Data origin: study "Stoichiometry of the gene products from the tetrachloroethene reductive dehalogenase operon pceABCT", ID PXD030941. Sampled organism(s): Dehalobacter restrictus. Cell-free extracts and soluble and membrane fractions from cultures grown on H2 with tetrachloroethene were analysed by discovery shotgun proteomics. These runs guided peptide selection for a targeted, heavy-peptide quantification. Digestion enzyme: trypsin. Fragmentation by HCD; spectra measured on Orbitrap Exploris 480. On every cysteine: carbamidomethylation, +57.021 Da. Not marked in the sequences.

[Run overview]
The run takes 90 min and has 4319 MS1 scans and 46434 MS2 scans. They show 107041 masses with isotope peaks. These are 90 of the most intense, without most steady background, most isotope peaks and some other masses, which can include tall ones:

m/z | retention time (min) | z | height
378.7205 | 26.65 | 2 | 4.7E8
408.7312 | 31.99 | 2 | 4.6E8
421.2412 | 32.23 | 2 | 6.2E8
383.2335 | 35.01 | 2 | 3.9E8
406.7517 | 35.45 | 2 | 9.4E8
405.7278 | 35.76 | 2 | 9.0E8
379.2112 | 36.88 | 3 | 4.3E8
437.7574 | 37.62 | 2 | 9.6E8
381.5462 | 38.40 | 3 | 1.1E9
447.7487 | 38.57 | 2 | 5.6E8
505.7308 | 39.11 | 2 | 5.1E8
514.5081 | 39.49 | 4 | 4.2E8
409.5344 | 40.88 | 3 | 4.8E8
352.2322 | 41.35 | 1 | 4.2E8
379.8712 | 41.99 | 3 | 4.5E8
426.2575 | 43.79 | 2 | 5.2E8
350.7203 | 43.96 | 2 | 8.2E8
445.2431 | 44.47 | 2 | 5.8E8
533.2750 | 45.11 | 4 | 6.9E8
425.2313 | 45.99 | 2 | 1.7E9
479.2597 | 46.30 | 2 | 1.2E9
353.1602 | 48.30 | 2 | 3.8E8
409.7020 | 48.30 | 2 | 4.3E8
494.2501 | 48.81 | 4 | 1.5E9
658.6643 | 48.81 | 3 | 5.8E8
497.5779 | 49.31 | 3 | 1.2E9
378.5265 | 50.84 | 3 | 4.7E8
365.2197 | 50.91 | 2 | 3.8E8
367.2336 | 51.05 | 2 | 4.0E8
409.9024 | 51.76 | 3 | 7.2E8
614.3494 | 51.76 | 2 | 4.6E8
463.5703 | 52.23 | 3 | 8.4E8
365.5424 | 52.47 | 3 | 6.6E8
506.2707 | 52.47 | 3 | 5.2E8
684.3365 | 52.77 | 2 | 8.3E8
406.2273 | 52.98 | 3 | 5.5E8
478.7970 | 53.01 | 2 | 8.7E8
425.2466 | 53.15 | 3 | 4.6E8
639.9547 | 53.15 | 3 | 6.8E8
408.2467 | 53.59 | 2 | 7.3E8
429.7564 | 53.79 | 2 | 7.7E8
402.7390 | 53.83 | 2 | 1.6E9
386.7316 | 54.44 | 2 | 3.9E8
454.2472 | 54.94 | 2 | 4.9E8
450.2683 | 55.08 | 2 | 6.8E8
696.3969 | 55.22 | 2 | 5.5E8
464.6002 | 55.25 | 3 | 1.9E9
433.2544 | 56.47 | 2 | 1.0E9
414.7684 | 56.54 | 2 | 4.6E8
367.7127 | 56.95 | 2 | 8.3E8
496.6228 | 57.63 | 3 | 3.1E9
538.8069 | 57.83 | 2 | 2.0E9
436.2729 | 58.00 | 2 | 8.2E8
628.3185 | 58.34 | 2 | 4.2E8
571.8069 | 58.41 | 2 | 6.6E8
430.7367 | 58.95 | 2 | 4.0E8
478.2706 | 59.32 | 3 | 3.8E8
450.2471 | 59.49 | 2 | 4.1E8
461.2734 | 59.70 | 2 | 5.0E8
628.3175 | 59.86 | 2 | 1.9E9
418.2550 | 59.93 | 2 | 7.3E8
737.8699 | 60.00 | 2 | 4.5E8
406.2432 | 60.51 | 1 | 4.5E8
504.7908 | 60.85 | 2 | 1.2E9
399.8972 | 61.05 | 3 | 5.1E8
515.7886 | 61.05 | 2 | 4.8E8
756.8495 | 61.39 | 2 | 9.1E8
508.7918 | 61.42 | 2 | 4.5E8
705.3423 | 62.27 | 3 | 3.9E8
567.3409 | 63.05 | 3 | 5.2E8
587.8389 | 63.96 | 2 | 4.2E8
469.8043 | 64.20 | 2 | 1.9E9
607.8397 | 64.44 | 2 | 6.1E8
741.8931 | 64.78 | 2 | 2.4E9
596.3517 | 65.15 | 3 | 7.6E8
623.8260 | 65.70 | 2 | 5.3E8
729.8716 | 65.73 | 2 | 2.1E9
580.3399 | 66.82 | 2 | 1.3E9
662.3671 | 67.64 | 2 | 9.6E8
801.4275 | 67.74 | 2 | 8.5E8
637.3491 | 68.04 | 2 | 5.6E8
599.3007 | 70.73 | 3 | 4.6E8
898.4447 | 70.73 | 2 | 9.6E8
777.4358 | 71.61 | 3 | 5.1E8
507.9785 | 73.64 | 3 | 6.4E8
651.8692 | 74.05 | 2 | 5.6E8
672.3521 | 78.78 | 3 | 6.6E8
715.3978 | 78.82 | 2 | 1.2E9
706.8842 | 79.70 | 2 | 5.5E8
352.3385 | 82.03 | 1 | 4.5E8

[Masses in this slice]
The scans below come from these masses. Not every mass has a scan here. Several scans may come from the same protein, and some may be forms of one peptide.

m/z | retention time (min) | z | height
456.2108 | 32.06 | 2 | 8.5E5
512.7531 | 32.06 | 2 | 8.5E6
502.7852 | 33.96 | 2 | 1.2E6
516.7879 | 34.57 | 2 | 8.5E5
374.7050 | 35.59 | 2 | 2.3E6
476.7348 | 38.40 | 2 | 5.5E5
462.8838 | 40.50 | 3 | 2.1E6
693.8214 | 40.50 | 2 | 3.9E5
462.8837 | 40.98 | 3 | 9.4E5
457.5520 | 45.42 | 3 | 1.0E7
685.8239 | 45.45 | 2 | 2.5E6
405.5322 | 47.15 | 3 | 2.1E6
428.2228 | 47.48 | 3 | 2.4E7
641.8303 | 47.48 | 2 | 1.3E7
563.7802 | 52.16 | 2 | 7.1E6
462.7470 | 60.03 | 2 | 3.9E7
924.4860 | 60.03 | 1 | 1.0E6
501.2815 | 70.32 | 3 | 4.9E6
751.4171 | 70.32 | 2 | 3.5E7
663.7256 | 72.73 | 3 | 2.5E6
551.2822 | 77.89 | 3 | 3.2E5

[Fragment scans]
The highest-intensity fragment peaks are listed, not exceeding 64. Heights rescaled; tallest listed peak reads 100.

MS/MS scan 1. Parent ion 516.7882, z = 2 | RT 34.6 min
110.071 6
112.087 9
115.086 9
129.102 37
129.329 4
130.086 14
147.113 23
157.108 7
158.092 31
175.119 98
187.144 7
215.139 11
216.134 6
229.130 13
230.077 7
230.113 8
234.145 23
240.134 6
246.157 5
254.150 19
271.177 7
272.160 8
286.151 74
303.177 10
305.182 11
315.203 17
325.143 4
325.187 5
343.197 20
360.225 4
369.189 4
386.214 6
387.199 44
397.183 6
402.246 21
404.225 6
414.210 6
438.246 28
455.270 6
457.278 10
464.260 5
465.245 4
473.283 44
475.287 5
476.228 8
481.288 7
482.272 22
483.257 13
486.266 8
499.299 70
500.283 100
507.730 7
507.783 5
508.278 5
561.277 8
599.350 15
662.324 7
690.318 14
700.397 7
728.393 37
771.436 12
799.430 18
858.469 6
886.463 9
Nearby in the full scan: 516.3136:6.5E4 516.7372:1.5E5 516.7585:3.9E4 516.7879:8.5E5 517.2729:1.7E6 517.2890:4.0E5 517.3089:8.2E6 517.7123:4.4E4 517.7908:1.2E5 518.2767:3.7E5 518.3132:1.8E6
Putative peptide: RETVLEASK (99%)
Protein: Hydrogenase small subunit (GQ588_03005, A0A857DG49)
Annotation:
  112.087 immonium R-NH3
  129.102 y1-H2O
  130.086 y1-NH3
  147.113 y1
  216.134 y2-H2O
  234.145 y2
  286.151 b2
  305.182 y3
  369.189 b3-H2O
  387.199 b3
  486.266 b4
  507.783 p-H2O++
  508.278 p-NH3++
  599.350 b5
  700.397 a6
  728.393 b6
  771.436 a7
  799.430 b7
  858.469 a8
  886.463 b8

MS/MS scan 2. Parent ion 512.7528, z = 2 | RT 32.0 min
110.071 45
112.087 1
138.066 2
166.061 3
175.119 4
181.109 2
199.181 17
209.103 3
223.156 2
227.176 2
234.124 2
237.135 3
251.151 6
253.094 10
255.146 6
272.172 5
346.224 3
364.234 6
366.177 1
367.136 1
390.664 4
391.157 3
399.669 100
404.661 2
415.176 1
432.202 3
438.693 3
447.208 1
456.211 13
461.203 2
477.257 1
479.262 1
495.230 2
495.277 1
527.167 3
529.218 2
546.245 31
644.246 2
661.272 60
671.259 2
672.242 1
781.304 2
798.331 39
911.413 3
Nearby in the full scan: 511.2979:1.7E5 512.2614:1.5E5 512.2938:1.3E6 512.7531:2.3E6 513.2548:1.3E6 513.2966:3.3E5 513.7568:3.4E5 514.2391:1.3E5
Putative peptide: LLHDNCPR (99%)
Protein: Hydrogenase small subunit (GQ588_03005, A0A857DG49)
Annotation:
  110.071 immonium H
  112.087 immonium R-NH3
  175.119 y1
  199.181 a2
  223.156 LH-CO internal
  227.176 b2
  251.151 LH internal
  253.094 HD internal
  255.146 y2-NH3
  272.172 y2
  346.224 b3-H2O
  364.234 b3
  366.177 LHD internal
  367.136 HDN internal
  390.664 y6-H2O++
  391.157 y6-NH3++
  399.669 y6++
  415.176 y3-NH3
  432.202 y3
  447.208 y7-H2O++
  456.211 y7++
  479.262 b4
  527.167 HDNC internal
  529.218 y4-NH3
  546.245 y4
  644.246 y5-NH3
  661.272 y5
  781.304 y6-NH3
  798.331 y6
  911.413 y7

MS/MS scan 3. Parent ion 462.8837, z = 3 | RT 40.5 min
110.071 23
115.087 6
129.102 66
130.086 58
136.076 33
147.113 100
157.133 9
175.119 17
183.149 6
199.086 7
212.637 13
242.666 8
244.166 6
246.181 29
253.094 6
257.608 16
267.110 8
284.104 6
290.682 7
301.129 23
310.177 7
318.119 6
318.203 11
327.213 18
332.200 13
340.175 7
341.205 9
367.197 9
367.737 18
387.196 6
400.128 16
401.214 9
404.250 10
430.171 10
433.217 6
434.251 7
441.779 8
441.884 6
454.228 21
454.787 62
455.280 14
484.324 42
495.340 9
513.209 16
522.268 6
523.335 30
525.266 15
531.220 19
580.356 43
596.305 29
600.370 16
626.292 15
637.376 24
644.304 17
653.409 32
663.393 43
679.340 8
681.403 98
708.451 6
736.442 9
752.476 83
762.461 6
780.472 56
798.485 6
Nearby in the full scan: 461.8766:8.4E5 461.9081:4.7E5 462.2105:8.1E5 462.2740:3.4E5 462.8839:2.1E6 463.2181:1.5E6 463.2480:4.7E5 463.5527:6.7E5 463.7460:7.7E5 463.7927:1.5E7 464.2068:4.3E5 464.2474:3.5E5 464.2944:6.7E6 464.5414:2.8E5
Putative peptide: YHETIM[+15.9949]AASGYK (99%)
Protein: Hydrogenase small subunit (GQ588_03005, A0A857DG49)
Annotation:
  110.071 immonium H
  129.102 y1-H2O
  130.086 y1-NH3
  136.076 immonium Y
  147.113 y1
  301.129 b2
  310.177 y2
  367.197 y3
  430.171 b3
  454.228 y4
  513.209 b4-H2O
  525.266 y5
  531.220 b4
  596.305 y6
  626.292 b5-H2O
  644.304 b5
  679.340 y7-CH4SO
Probably co-isolated: RGIPVGTVK, charge 2, m/z 463.79; its peaks: y2 246.181, b3 327.213, y4 404.250, b5 523.335, b6 580.356, y6 600.370, b7 681.403, b8 780.472

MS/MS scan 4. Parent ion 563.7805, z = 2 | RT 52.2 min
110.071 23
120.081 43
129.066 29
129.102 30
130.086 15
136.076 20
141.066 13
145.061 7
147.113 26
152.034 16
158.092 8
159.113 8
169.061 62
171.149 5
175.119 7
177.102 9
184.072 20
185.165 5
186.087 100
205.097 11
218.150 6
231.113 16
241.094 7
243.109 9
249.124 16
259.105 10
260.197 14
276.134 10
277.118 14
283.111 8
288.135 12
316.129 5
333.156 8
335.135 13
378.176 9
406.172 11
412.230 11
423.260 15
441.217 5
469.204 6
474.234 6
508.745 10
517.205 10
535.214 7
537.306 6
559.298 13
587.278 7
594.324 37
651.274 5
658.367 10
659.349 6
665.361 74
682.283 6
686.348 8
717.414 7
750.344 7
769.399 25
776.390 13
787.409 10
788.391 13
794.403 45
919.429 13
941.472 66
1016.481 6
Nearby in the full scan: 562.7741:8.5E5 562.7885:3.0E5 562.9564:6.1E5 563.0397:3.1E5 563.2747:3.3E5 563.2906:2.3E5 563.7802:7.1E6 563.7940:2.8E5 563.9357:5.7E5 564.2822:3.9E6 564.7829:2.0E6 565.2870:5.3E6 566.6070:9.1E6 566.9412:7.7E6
Putative peptide: GQFEAGNYLK (99%)
Protein: Hydrogenase small subunit (GQ588_03005, A0A857DG49)
Annotation:
  120.081 immonium F
  129.066 AG internal
  129.102 y1-H2O
  130.086 y1-NH3
  136.076 immonium Y
  147.113 y1
  158.092 a2
  169.061 b2-NH3
  186.087 b2
  243.109 AGN internal
  249.124 FE-CO internal
  260.197 y2
  276.134 QF internal
  277.118 FE internal
  316.129 b3-NH3
  333.156 b3
  335.135 GNY internal
  406.172 AGNY internal
  423.260 y3
  537.306 y4
  594.324 y5
  665.361 y6
  776.390 y7-H2O
  794.403 y7
  941.472 y8

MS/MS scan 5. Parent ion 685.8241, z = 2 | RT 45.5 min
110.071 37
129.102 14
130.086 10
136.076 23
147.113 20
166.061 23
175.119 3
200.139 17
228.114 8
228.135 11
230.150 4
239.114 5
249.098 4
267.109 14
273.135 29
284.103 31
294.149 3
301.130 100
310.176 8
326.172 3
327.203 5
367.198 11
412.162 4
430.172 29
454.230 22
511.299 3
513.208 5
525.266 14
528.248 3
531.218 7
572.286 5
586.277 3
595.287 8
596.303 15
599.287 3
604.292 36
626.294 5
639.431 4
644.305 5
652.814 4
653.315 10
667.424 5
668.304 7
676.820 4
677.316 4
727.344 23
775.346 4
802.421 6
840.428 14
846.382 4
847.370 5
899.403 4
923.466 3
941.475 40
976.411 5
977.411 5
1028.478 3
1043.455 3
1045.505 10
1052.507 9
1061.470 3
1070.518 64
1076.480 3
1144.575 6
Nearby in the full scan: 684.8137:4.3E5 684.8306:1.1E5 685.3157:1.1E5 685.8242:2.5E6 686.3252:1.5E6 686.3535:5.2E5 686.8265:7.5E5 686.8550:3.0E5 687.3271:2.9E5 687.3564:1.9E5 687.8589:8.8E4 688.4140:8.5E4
Compared with scan 3, the neutral mass is about 16.00 Da lighter. Recurring here: scan 3's b4, b5, y1, y2, y3, y4, y5 and y6.
Putative peptide: YHETIMAASGYK (99%)
Protein: Hydrogenase small subunit (GQ588_03005, A0A857DG49)
Annotation:
  110.071 immonium H
  129.102 y1-H2O
  130.086 y1-NH3
  136.076 immonium Y
  147.113 y1
  239.114 HE-CO internal
  249.098 HE-H2O internal
  267.109 HE internal
  273.135 a2
  301.130 b2
  310.176 y2
  367.198 y3
  412.162 b3-H2O
  430.172 b3
  454.230 y4
  513.208 b4-H2O
  525.266 y5
  531.218 b4
  595.287 y11-H2O++
  596.303 y6
  604.292 y11++
  626.294 b5-H2O
  644.305 b5
  676.820 p-H2O++
  677.316 p-NH3++
  727.344 y7
  775.346 b6
  840.428 y8
  846.382 b7
  899.403 b8-H2O
  923.466 y9-H2O
  941.475 y9
  1043.455 b10-H2O
  1052.507 y10-H2O
  1061.470 b10
  1070.518 y10
Probably co-isolated: NLVNEGYAHNIK, charge 2, m/z 686.35; its peaks: b2 228.135, b3 327.203, y4 511.299, y7 802.421, y9 1045.505, y10 1144.575

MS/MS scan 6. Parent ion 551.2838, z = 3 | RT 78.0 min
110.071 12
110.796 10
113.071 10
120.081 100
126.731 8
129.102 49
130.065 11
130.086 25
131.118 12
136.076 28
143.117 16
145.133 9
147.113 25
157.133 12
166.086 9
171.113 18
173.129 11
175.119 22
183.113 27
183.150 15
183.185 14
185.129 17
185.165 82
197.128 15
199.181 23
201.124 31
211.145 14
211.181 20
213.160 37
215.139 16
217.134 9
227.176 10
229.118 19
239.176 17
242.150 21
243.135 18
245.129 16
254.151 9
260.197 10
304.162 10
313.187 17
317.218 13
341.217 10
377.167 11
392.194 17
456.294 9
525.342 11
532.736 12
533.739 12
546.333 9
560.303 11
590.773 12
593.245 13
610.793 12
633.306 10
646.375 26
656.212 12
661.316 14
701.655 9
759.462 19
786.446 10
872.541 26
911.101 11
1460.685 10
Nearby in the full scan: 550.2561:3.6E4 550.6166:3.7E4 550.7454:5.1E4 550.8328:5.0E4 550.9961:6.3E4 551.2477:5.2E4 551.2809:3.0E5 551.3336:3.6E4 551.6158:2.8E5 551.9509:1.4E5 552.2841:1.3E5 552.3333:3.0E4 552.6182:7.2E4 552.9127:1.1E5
Putative peptide: unknown

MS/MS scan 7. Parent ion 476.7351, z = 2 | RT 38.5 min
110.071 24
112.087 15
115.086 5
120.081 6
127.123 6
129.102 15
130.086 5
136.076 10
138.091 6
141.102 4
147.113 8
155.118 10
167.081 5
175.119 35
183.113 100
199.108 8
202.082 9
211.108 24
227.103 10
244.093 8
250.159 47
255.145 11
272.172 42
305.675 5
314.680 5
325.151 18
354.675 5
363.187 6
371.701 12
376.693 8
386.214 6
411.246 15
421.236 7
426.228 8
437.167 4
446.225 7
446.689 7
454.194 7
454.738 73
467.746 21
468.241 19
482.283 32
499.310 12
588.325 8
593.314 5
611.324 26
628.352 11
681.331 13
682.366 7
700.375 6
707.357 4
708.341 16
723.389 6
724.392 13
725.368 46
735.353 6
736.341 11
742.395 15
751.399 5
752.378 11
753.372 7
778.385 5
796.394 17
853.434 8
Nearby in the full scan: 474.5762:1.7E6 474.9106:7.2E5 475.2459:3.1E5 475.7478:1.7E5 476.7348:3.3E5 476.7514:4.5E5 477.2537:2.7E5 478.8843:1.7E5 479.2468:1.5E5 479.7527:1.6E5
Putative peptide: SNYIHYR (25%); something else (75%)
Protein: Toxin-antitoxin system HicB family antitoxin (GQ588_11705, A0A857DLJ4), if the peptide is right
Annotation:
  110.071 immonium H
  112.087 immonium R-NH3
  136.076 immonium Y
  175.119 y1
  202.082 b2
  588.325 y4
  751.399 y5

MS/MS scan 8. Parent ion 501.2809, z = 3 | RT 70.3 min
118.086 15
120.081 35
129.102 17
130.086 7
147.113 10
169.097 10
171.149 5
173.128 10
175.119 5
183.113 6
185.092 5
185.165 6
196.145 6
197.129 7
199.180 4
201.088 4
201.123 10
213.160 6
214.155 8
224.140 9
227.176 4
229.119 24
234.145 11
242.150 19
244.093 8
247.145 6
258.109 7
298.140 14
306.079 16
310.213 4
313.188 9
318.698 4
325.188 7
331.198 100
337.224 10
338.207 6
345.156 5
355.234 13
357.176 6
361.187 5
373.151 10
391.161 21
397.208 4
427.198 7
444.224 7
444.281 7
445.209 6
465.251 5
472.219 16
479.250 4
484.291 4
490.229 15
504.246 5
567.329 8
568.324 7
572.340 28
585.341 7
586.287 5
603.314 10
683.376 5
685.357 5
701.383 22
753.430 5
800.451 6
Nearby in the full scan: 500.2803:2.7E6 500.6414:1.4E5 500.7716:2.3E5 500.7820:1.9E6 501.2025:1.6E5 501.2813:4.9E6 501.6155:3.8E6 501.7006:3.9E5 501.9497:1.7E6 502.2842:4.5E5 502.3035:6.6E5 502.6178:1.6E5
Putative peptide: ENFVLVVEGAIPSK (99%)
Protein: Hydrogenase small subunit (GQ588_03005, A0A857DG49)
Annotation:
  120.081 immonium F
  129.102 y1-H2O
  130.086 y1-NH3
  147.113 y1
  185.092 PS internal
  185.165 VL-CO internal
  201.123 VE-CO internal
  213.160 VL internal
  229.119 VE internal
  234.145 y2
  242.150 GAI internal
  244.093 b2
  247.145 FV internal
  258.109 EGA internal
  313.188 y3-H2O
  331.198 y3
  357.176 VEGA internal
  361.187 NFV internal
  373.151 b3-H2O
  391.161 b3
  444.281 y4
  472.219 b4-H2O
  490.229 b4
  572.340 y6
  586.287 b5-NH3
  603.314 b5
  683.376 y7-H2O
  685.357 b6-NH3
  701.383 y7
  800.451 y8

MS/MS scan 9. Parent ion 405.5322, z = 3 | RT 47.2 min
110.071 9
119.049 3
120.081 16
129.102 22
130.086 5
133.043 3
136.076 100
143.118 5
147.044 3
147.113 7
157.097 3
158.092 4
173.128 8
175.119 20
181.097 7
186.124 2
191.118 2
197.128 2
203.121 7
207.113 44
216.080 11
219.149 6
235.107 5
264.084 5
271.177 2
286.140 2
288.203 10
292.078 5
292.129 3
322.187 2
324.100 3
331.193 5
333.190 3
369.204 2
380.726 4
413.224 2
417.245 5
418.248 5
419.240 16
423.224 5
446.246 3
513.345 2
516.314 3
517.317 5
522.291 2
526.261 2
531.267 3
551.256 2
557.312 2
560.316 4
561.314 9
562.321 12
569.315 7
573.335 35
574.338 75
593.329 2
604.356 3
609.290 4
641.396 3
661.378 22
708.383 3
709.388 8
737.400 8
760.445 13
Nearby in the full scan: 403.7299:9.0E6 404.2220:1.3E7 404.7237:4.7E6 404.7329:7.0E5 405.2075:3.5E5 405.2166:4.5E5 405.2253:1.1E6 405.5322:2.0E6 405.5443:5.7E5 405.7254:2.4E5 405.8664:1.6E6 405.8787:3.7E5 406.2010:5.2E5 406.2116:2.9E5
Putative peptide: YCMVGGKPFR (99%)
Protein: Hydrogenase small subunit (GQ588_03005, A0A857DG49)
Annotation:
  120.081 immonium F
  133.043 immonium C(cam)
  136.076 immonium Y
  158.092 y1-NH3
  175.119 y1
  322.187 y2
  324.100 b2
  331.193 y6++
  380.726 y7++
  419.240 y3
  446.246 y8++
  526.261 y9++
  604.356 y5
  661.378 y6
  760.445 y7
Probably co-isolated: AYGVEIR, charge 2, m/z 404.22; its peaks: b2 235.107, y2 288.203, b3 292.129, y3 417.245, y4 516.314, y5 573.335

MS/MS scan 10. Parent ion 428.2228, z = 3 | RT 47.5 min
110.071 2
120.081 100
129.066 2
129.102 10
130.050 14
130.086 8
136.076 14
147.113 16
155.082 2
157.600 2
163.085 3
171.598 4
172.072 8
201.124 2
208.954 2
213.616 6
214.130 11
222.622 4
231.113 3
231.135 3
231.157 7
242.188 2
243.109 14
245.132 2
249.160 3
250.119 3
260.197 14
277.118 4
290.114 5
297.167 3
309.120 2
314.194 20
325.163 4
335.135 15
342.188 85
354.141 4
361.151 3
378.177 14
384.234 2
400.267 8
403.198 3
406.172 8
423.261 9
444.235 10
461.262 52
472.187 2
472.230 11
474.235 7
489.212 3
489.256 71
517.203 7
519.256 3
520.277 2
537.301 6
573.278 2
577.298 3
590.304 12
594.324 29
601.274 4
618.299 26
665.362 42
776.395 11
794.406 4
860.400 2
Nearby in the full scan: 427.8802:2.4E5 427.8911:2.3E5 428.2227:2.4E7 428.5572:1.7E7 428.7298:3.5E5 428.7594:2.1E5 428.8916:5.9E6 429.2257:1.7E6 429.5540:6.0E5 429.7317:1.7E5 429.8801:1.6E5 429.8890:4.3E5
Compared with scan 4, the neutral mass is about 156.10 Da heavier. Recurring here: that scan's y1, y2, y3, y4, y5, y6 and y7. Moved by the same mass: scan 4's b2 to 342.188 (b3 here), b3 to 489.256 (b4 here).
Putative peptide: RGQFEAGNYLK (99%)
Protein: Hydrogenase small subunit (GQ588_03005, A0A857DG49)
Annotation:
  120.081 immonium F
  129.066 AG internal
  129.102 y1-H2O
  130.086 y1-NH3
  136.076 immonium Y
  147.113 y1
  163.085 b3-NH3++
  171.598 b3++
  172.072 GN internal
  214.130 b2
  242.188 y2-H2O
  243.109 AGN internal
  245.132 b4++
  260.197 y2
  277.118 FE internal
  314.194 a3
  325.163 b3-NH3
  335.135 GNY internal
  342.188 b3
  406.172 AGNY internal
  423.261 y3
  461.262 a4
  472.230 b4-NH3
  489.256 b4
  520.277 y4-NH3
  537.301 y4
  577.298 y5-NH3
  590.304 a5
  594.324 y5
  601.274 b5-NH3
  618.299 b5
  665.362 y6
  776.395 y7-H2O
  794.406 y7
  860.400 b8

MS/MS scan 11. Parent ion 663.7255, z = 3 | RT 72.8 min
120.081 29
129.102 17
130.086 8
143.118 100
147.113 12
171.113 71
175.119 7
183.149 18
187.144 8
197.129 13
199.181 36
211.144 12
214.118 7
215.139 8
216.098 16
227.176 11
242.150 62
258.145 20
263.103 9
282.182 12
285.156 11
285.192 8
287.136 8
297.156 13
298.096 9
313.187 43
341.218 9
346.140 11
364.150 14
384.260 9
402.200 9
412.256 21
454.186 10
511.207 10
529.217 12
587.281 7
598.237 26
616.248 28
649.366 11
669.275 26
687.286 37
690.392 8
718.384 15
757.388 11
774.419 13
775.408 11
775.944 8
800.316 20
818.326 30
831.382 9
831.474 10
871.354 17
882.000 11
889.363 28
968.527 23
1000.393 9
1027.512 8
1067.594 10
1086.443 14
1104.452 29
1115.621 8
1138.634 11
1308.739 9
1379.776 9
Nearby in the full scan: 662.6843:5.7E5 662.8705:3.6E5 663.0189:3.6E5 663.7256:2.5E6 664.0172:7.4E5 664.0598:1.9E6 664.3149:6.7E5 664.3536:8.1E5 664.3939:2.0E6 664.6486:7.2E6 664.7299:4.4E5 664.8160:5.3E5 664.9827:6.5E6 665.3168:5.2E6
Putative peptide: IIGGVAVAGLAVHLAATAATGR (90%)
Protein: Hydrogenase small subunit (GQ588_03005, A0A857DG49)
Annotation:
  175.119 y1
  199.181 a2
  227.176 b2
  341.218 b4
  690.392 y15++
  718.384 y8
  831.474 y9
  882.000 y20++
  968.527 y10
  1067.594 y11
  1138.634 y12
  1308.739 y14
  1379.776 y15

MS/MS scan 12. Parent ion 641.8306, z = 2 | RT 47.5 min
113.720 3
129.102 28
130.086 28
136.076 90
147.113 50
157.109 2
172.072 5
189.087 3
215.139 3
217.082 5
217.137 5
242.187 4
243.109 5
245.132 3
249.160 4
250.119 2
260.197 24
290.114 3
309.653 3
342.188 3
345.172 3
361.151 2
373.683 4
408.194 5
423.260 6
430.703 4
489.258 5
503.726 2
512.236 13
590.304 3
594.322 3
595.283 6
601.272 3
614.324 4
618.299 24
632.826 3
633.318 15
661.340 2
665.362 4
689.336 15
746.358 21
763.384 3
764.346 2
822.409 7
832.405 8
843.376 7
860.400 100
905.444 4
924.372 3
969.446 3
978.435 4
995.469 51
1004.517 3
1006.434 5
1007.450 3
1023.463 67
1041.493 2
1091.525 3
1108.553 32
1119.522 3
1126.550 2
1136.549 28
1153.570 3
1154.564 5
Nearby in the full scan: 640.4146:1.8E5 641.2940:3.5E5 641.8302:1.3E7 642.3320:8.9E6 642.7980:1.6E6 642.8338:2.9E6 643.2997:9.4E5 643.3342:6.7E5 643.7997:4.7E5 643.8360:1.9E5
The same neutral mass as scan 10, in a different charge state and at about the same time. Shared peaks include that scan's b4, b5, b8, y1, y2, y3, y5 and y6.
Putative peptide: RGQFEAGNYLK (99%)
Protein: Hydrogenase small subunit (GQ588_03005, A0A857DG49)
Annotation:
  129.102 y1-H2O
  130.086 y1-NH3
  136.076 immonium Y
  147.113 y1
  172.072 GN internal
  242.187 y2-H2O
  243.109 AGN internal
  260.197 y2
  309.653 b5++
  342.188 b3
  345.172 b6++
  373.683 b7++
  423.260 y3
  430.703 b8++
  489.258 b4
  503.726 b9-NH3++
  512.236 b9++
  590.304 a5
  594.322 y5
  601.272 b5-NH3
  618.299 b5
  632.826 p-H2O++
  633.318 p-NH3++
  661.340 a6
  665.362 y6
  689.336 b6
  746.358 b7
  832.405 a8
  843.376 b8-NH3
  860.400 b8
  995.469 a9
  1006.434 b9-NH3
  1023.463 b9
  1108.553 a10
  1119.522 b10-NH3
  1126.550 y10
  1136.549 b10

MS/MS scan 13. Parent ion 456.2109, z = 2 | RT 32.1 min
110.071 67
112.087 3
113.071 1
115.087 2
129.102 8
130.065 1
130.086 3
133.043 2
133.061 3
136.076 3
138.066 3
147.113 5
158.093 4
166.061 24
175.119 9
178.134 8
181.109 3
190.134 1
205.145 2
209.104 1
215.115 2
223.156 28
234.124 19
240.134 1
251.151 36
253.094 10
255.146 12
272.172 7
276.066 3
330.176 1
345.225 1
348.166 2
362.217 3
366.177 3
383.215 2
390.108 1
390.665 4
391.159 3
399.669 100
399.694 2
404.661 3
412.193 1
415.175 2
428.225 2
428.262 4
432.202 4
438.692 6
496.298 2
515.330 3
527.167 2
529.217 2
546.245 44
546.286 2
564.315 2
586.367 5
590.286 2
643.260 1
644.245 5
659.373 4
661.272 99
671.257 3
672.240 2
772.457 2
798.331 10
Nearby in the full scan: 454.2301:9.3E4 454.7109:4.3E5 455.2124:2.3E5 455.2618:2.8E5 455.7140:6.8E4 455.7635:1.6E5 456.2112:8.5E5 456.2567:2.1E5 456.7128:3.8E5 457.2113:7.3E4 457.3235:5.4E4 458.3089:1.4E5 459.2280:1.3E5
Against scan 2, the neutral mass is about 113.08 Da lighter. The two peak together, so the shorter may have broken off the longer in the ion source. Recurring here: that scan's y1, y2, y3, y4, y5, y6 and y6++. Shifted by that mass: that scan's b3 to 251.151 (b2 here), b4 to 366.177 (b3 here).
Putative peptide: LHDNCPR (99%)
Protein: Hydrogenase small subunit (GQ588_03005, A0A857DG49)
Annotation:
  110.071 immonium H
  112.087 immonium R-NH3
  133.043 immonium C(cam)
  158.093 y1-NH3
  175.119 y1
  223.156 a2
  251.151 b2
  253.094 HD internal
  255.146 y2-NH3
  272.172 y2
  348.166 b3-H2O
  366.177 b3
  390.108 DNC internal
  390.665 y6-H2O++
  391.159 y6-NH3++
  399.669 y6++
  415.175 y3-NH3
  432.202 y3
  527.167 HDNC internal
  529.217 y4-NH3
  546.245 y4
  643.260 y5-H2O
  644.245 y5-NH3
  661.272 y5
  798.331 y6

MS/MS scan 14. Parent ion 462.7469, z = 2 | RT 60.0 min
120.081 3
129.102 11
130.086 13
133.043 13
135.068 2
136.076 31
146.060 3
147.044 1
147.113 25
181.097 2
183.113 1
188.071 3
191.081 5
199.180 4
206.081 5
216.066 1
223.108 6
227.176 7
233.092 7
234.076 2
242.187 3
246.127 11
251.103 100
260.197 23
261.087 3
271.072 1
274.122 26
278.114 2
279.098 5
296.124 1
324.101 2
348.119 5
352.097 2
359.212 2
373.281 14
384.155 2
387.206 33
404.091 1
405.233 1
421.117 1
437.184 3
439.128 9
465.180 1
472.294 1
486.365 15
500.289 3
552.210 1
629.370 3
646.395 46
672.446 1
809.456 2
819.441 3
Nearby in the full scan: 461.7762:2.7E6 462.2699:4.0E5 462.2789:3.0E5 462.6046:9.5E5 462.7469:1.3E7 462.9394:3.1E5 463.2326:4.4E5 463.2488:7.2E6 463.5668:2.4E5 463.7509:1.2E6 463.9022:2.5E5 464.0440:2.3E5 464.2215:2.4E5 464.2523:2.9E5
Putative peptide: DYCLLLK (99%)
Protein: Hydrogenase small subunit (GQ588_03005, A0A857DG49)
Annotation:
  129.102 y1-H2O
  130.086 y1-NH3
  133.043 immonium C(cam)
  136.076 immonium Y
  147.113 y1
  199.180 LL-CO internal
  227.176 LL internal
  242.187 y2-H2O
  246.127 CL-CO internal
  251.103 a2
  260.197 y2
  261.087 b2-H2O
  274.122 CL internal
  279.098 b2
  324.101 YC internal
  373.281 y3
  387.206 CLL internal
  405.233 y6++
  421.117 b3-H2O
  437.184 YCL internal
  439.128 b3
  486.365 y4
  500.289 CLLL internal
  552.210 b4
  629.370 y5-NH3
  646.395 y5
  809.456 y6

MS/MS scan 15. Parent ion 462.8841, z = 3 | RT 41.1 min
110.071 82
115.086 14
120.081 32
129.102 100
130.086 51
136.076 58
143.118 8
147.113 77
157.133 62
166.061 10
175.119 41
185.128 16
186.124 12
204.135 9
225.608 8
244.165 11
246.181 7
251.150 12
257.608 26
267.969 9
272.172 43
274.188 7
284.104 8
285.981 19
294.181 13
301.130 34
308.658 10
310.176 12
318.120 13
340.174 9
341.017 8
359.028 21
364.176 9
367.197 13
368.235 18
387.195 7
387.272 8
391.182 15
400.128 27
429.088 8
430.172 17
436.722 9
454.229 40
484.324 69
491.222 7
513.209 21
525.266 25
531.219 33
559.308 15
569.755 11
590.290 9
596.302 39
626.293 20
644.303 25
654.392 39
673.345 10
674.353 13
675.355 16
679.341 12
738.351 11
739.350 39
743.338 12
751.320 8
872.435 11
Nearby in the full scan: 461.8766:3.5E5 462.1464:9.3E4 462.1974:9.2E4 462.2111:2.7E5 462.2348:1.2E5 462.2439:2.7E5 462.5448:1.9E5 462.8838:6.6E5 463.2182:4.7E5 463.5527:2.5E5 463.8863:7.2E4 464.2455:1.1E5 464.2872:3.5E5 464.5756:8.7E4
Same precursor as scan 3. Recurring here: scan 3's b4, b5, y1, y2, y3, y4, y5 and y6.
Putative peptide: YHETIM[+15.9949]AASGYK (99%)
Protein: Hydrogenase small subunit (GQ588_03005, A0A857DG49)
Annotation:
  110.071 immonium H
  129.102 y1-H2O
  130.086 y1-NH3
  136.076 immonium Y
  147.113 y1
  301.130 b2
  310.176 y2
  367.197 y3
  430.172 b3
  454.229 y4
  513.209 b4-H2O
  525.266 y5
  531.219 b4
  596.302 y6
  626.293 b5-H2O
  644.303 b5
  679.341 y7-CH4SO
  743.338 y7

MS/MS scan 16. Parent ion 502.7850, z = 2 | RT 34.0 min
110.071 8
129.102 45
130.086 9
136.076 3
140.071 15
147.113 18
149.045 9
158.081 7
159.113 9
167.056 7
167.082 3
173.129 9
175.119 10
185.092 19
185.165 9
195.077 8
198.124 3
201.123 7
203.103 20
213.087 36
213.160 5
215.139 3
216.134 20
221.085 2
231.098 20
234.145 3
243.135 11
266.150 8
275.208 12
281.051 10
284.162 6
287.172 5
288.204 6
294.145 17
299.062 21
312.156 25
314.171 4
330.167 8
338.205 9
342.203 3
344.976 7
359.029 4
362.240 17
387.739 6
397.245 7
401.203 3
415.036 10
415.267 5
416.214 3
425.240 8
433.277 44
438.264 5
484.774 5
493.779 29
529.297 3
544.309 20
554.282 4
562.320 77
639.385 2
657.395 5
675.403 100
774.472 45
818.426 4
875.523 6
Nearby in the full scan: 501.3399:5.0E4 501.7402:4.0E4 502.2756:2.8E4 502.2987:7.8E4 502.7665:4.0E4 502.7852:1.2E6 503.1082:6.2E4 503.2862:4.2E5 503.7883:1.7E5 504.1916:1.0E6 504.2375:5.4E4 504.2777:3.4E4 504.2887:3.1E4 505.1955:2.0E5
Putative peptide: ETVLEASKK (99%)
Protein: Hydrogenase small subunit (GQ588_03005, A0A857DG49)
Annotation:
  129.102 y1-H2O
  130.086 y1-NH3
  147.113 y1
  173.129 TV-CO internal
  185.165 VL-CO internal
  198.124 SK-H2O internal
  201.123 TV internal
  203.103 a2
  213.087 b2-H2O
  213.160 VL internal
  215.139 LE-CO internal
  216.134 SK internal
  231.098 b2
  243.135 LE internal
  275.208 y2
  287.172 ASK internal
  312.156 b3-H2O
  314.171 LEA internal
  330.167 b3
  338.205 y6++
  342.203 VLE internal
  362.240 y3
  387.739 y7++
  401.203 LEAS internal
  415.267 y4-H2O
  416.214 EASK internal
  425.240 b4-H2O
  433.277 y4
  438.264 y8++
  493.779 p-H2O++
  544.309 y5-H2O
  554.282 b5-H2O
  562.320 y5
  657.395 y6-H2O
  675.403 y6
  774.472 y7
  875.523 y8

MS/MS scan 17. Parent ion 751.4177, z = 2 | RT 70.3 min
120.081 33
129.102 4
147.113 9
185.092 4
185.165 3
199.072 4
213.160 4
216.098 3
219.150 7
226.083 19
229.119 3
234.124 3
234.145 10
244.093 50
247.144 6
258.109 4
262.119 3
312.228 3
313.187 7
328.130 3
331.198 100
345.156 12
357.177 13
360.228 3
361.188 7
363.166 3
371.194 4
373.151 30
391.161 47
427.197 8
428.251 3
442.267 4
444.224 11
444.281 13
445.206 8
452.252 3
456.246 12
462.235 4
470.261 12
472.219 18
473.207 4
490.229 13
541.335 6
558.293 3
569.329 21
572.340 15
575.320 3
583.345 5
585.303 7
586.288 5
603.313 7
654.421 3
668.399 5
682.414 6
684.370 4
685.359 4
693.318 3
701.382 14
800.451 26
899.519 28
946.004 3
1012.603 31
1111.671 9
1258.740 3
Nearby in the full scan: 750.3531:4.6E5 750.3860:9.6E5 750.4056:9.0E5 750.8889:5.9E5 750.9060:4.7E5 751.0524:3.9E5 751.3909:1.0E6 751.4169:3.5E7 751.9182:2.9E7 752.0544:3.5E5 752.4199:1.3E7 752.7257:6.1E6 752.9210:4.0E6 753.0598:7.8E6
Same neutral mass as scan 8, at another charge and at about the same time. Recurring here: that scan's b5, y1, y2, y3, y4, y6, y7 and y8.
Putative peptide: ENFVLVVEGAIPSK (99%)
Protein: Hydrogenase small subunit (GQ588_03005, A0A857DG49)
Annotation:
  120.081 immonium F
  129.102 y1-H2O
  147.113 y1
  185.092 PS internal
  185.165 VL-CO internal
  213.160 VL internal
  216.098 a2
  219.150 FV-CO internal
  226.083 b2-H2O
  229.119 VE internal
  234.124 NF-CO internal
  234.145 y2
  244.093 b2
  247.144 FV internal
  258.109 EGA internal
  262.119 NF internal
  312.228 VLV internal
  313.187 y3-H2O
  331.198 y3
  357.177 VEGA internal
  360.228 FVL internal
  361.188 NFV internal
  363.166 a3
  371.194 EGAI internal
  373.151 b3-H2O
  391.161 b3
  444.281 y4
  462.235 a4
  472.219 b4-H2O
  473.207 b4-NH3
  490.229 b4
  572.340 y6
  575.320 a5
  585.303 b5-H2O
  586.288 b5-NH3
  603.313 b5
  684.370 b6-H2O
  685.359 b6-NH3
  701.382 y7
  800.451 y8
  899.519 y9
  1012.603 y10
  1111.671 y11
  1258.740 y12

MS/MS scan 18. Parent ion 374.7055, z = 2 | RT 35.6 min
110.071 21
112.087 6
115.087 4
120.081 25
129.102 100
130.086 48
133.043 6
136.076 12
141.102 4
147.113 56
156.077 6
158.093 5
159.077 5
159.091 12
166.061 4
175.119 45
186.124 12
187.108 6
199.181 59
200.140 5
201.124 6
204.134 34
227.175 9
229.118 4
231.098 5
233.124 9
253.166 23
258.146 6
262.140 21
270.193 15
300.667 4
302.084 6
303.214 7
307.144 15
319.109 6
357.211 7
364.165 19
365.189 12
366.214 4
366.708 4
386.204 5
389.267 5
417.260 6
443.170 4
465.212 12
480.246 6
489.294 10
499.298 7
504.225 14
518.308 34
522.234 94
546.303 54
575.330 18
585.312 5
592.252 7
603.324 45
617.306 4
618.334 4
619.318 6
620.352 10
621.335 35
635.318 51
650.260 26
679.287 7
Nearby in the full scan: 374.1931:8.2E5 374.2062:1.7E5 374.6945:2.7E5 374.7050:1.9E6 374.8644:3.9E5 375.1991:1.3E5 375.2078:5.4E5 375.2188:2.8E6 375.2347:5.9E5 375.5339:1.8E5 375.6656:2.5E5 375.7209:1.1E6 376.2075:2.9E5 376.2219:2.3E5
Putative peptide: unassigned

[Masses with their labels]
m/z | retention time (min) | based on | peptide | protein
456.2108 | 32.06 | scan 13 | LHDNCPR | Hydrogenase small subunit (A0A857DG49)
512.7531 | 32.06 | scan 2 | LLHDNCPR | Hydrogenase small subunit (A0A857DG49)
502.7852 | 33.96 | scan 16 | ETVLEASKK | Hydrogenase small subunit (A0A857DG49)
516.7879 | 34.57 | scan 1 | RETVLEASK | Hydrogenase small subunit (A0A857DG49)
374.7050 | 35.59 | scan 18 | unknown | -
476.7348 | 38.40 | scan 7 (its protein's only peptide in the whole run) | SNYIHYR (only a guess) | Toxin-antitoxin system HicB family antitoxin (A0A857DLJ4), if the peptide is right (rests on one peptide)
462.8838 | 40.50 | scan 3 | YHETIM[+15.9949]AASGYK | Hydrogenase small subunit (A0A857DG49)
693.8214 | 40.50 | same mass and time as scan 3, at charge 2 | YHETIM[+15.9949]AASGYK | Hydrogenase small subunit (A0A857DG49)
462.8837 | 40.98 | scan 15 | YHETIM[+15.9949]AASGYK | Hydrogenase small subunit (A0A857DG49)
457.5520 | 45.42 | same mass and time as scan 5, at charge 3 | YHETIMAASGYK | Hydrogenase small subunit (A0A857DG49)
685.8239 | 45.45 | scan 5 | YHETIMAASGYK | Hydrogenase small subunit (A0A857DG49)
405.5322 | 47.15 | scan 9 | YCMVGGKPFR | Hydrogenase small subunit (A0A857DG49)
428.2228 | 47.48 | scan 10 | RGQFEAGNYLK | Hydrogenase small subunit (A0A857DG49)
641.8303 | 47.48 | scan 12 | RGQFEAGNYLK | Hydrogenase small subunit (A0A857DG49)
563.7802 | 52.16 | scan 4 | GQFEAGNYLK | Hydrogenase small subunit (A0A857DG49)
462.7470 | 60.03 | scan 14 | DYCLLLK | Hydrogenase small subunit (A0A857DG49)
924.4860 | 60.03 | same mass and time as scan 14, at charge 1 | DYCLLLK | Hydrogenase small subunit (A0A857DG49)
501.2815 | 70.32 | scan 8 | ENFVLVVEGAIPSK | Hydrogenase small subunit (A0A857DG49)
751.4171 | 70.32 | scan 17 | ENFVLVVEGAIPSK | Hydrogenase small subunit (A0A857DG49)
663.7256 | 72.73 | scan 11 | IIGGVAVAGLAVHLAATAATGR | Hydrogenase small subunit (A0A857DG49)
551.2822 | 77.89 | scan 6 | unknown | -

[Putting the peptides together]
- Scans 1, 2, 3, 4, 5, 8, 9, 10, 11, 12, 13, 14, 15, 16 and 17: 11 peptides of Hydrogenase small subunit (GQ588_03005, A0A857DG49). These scans cover residues 86-97, 108-121, 125-143, 226-244, 253-259 and 327-348 of its 359 residues.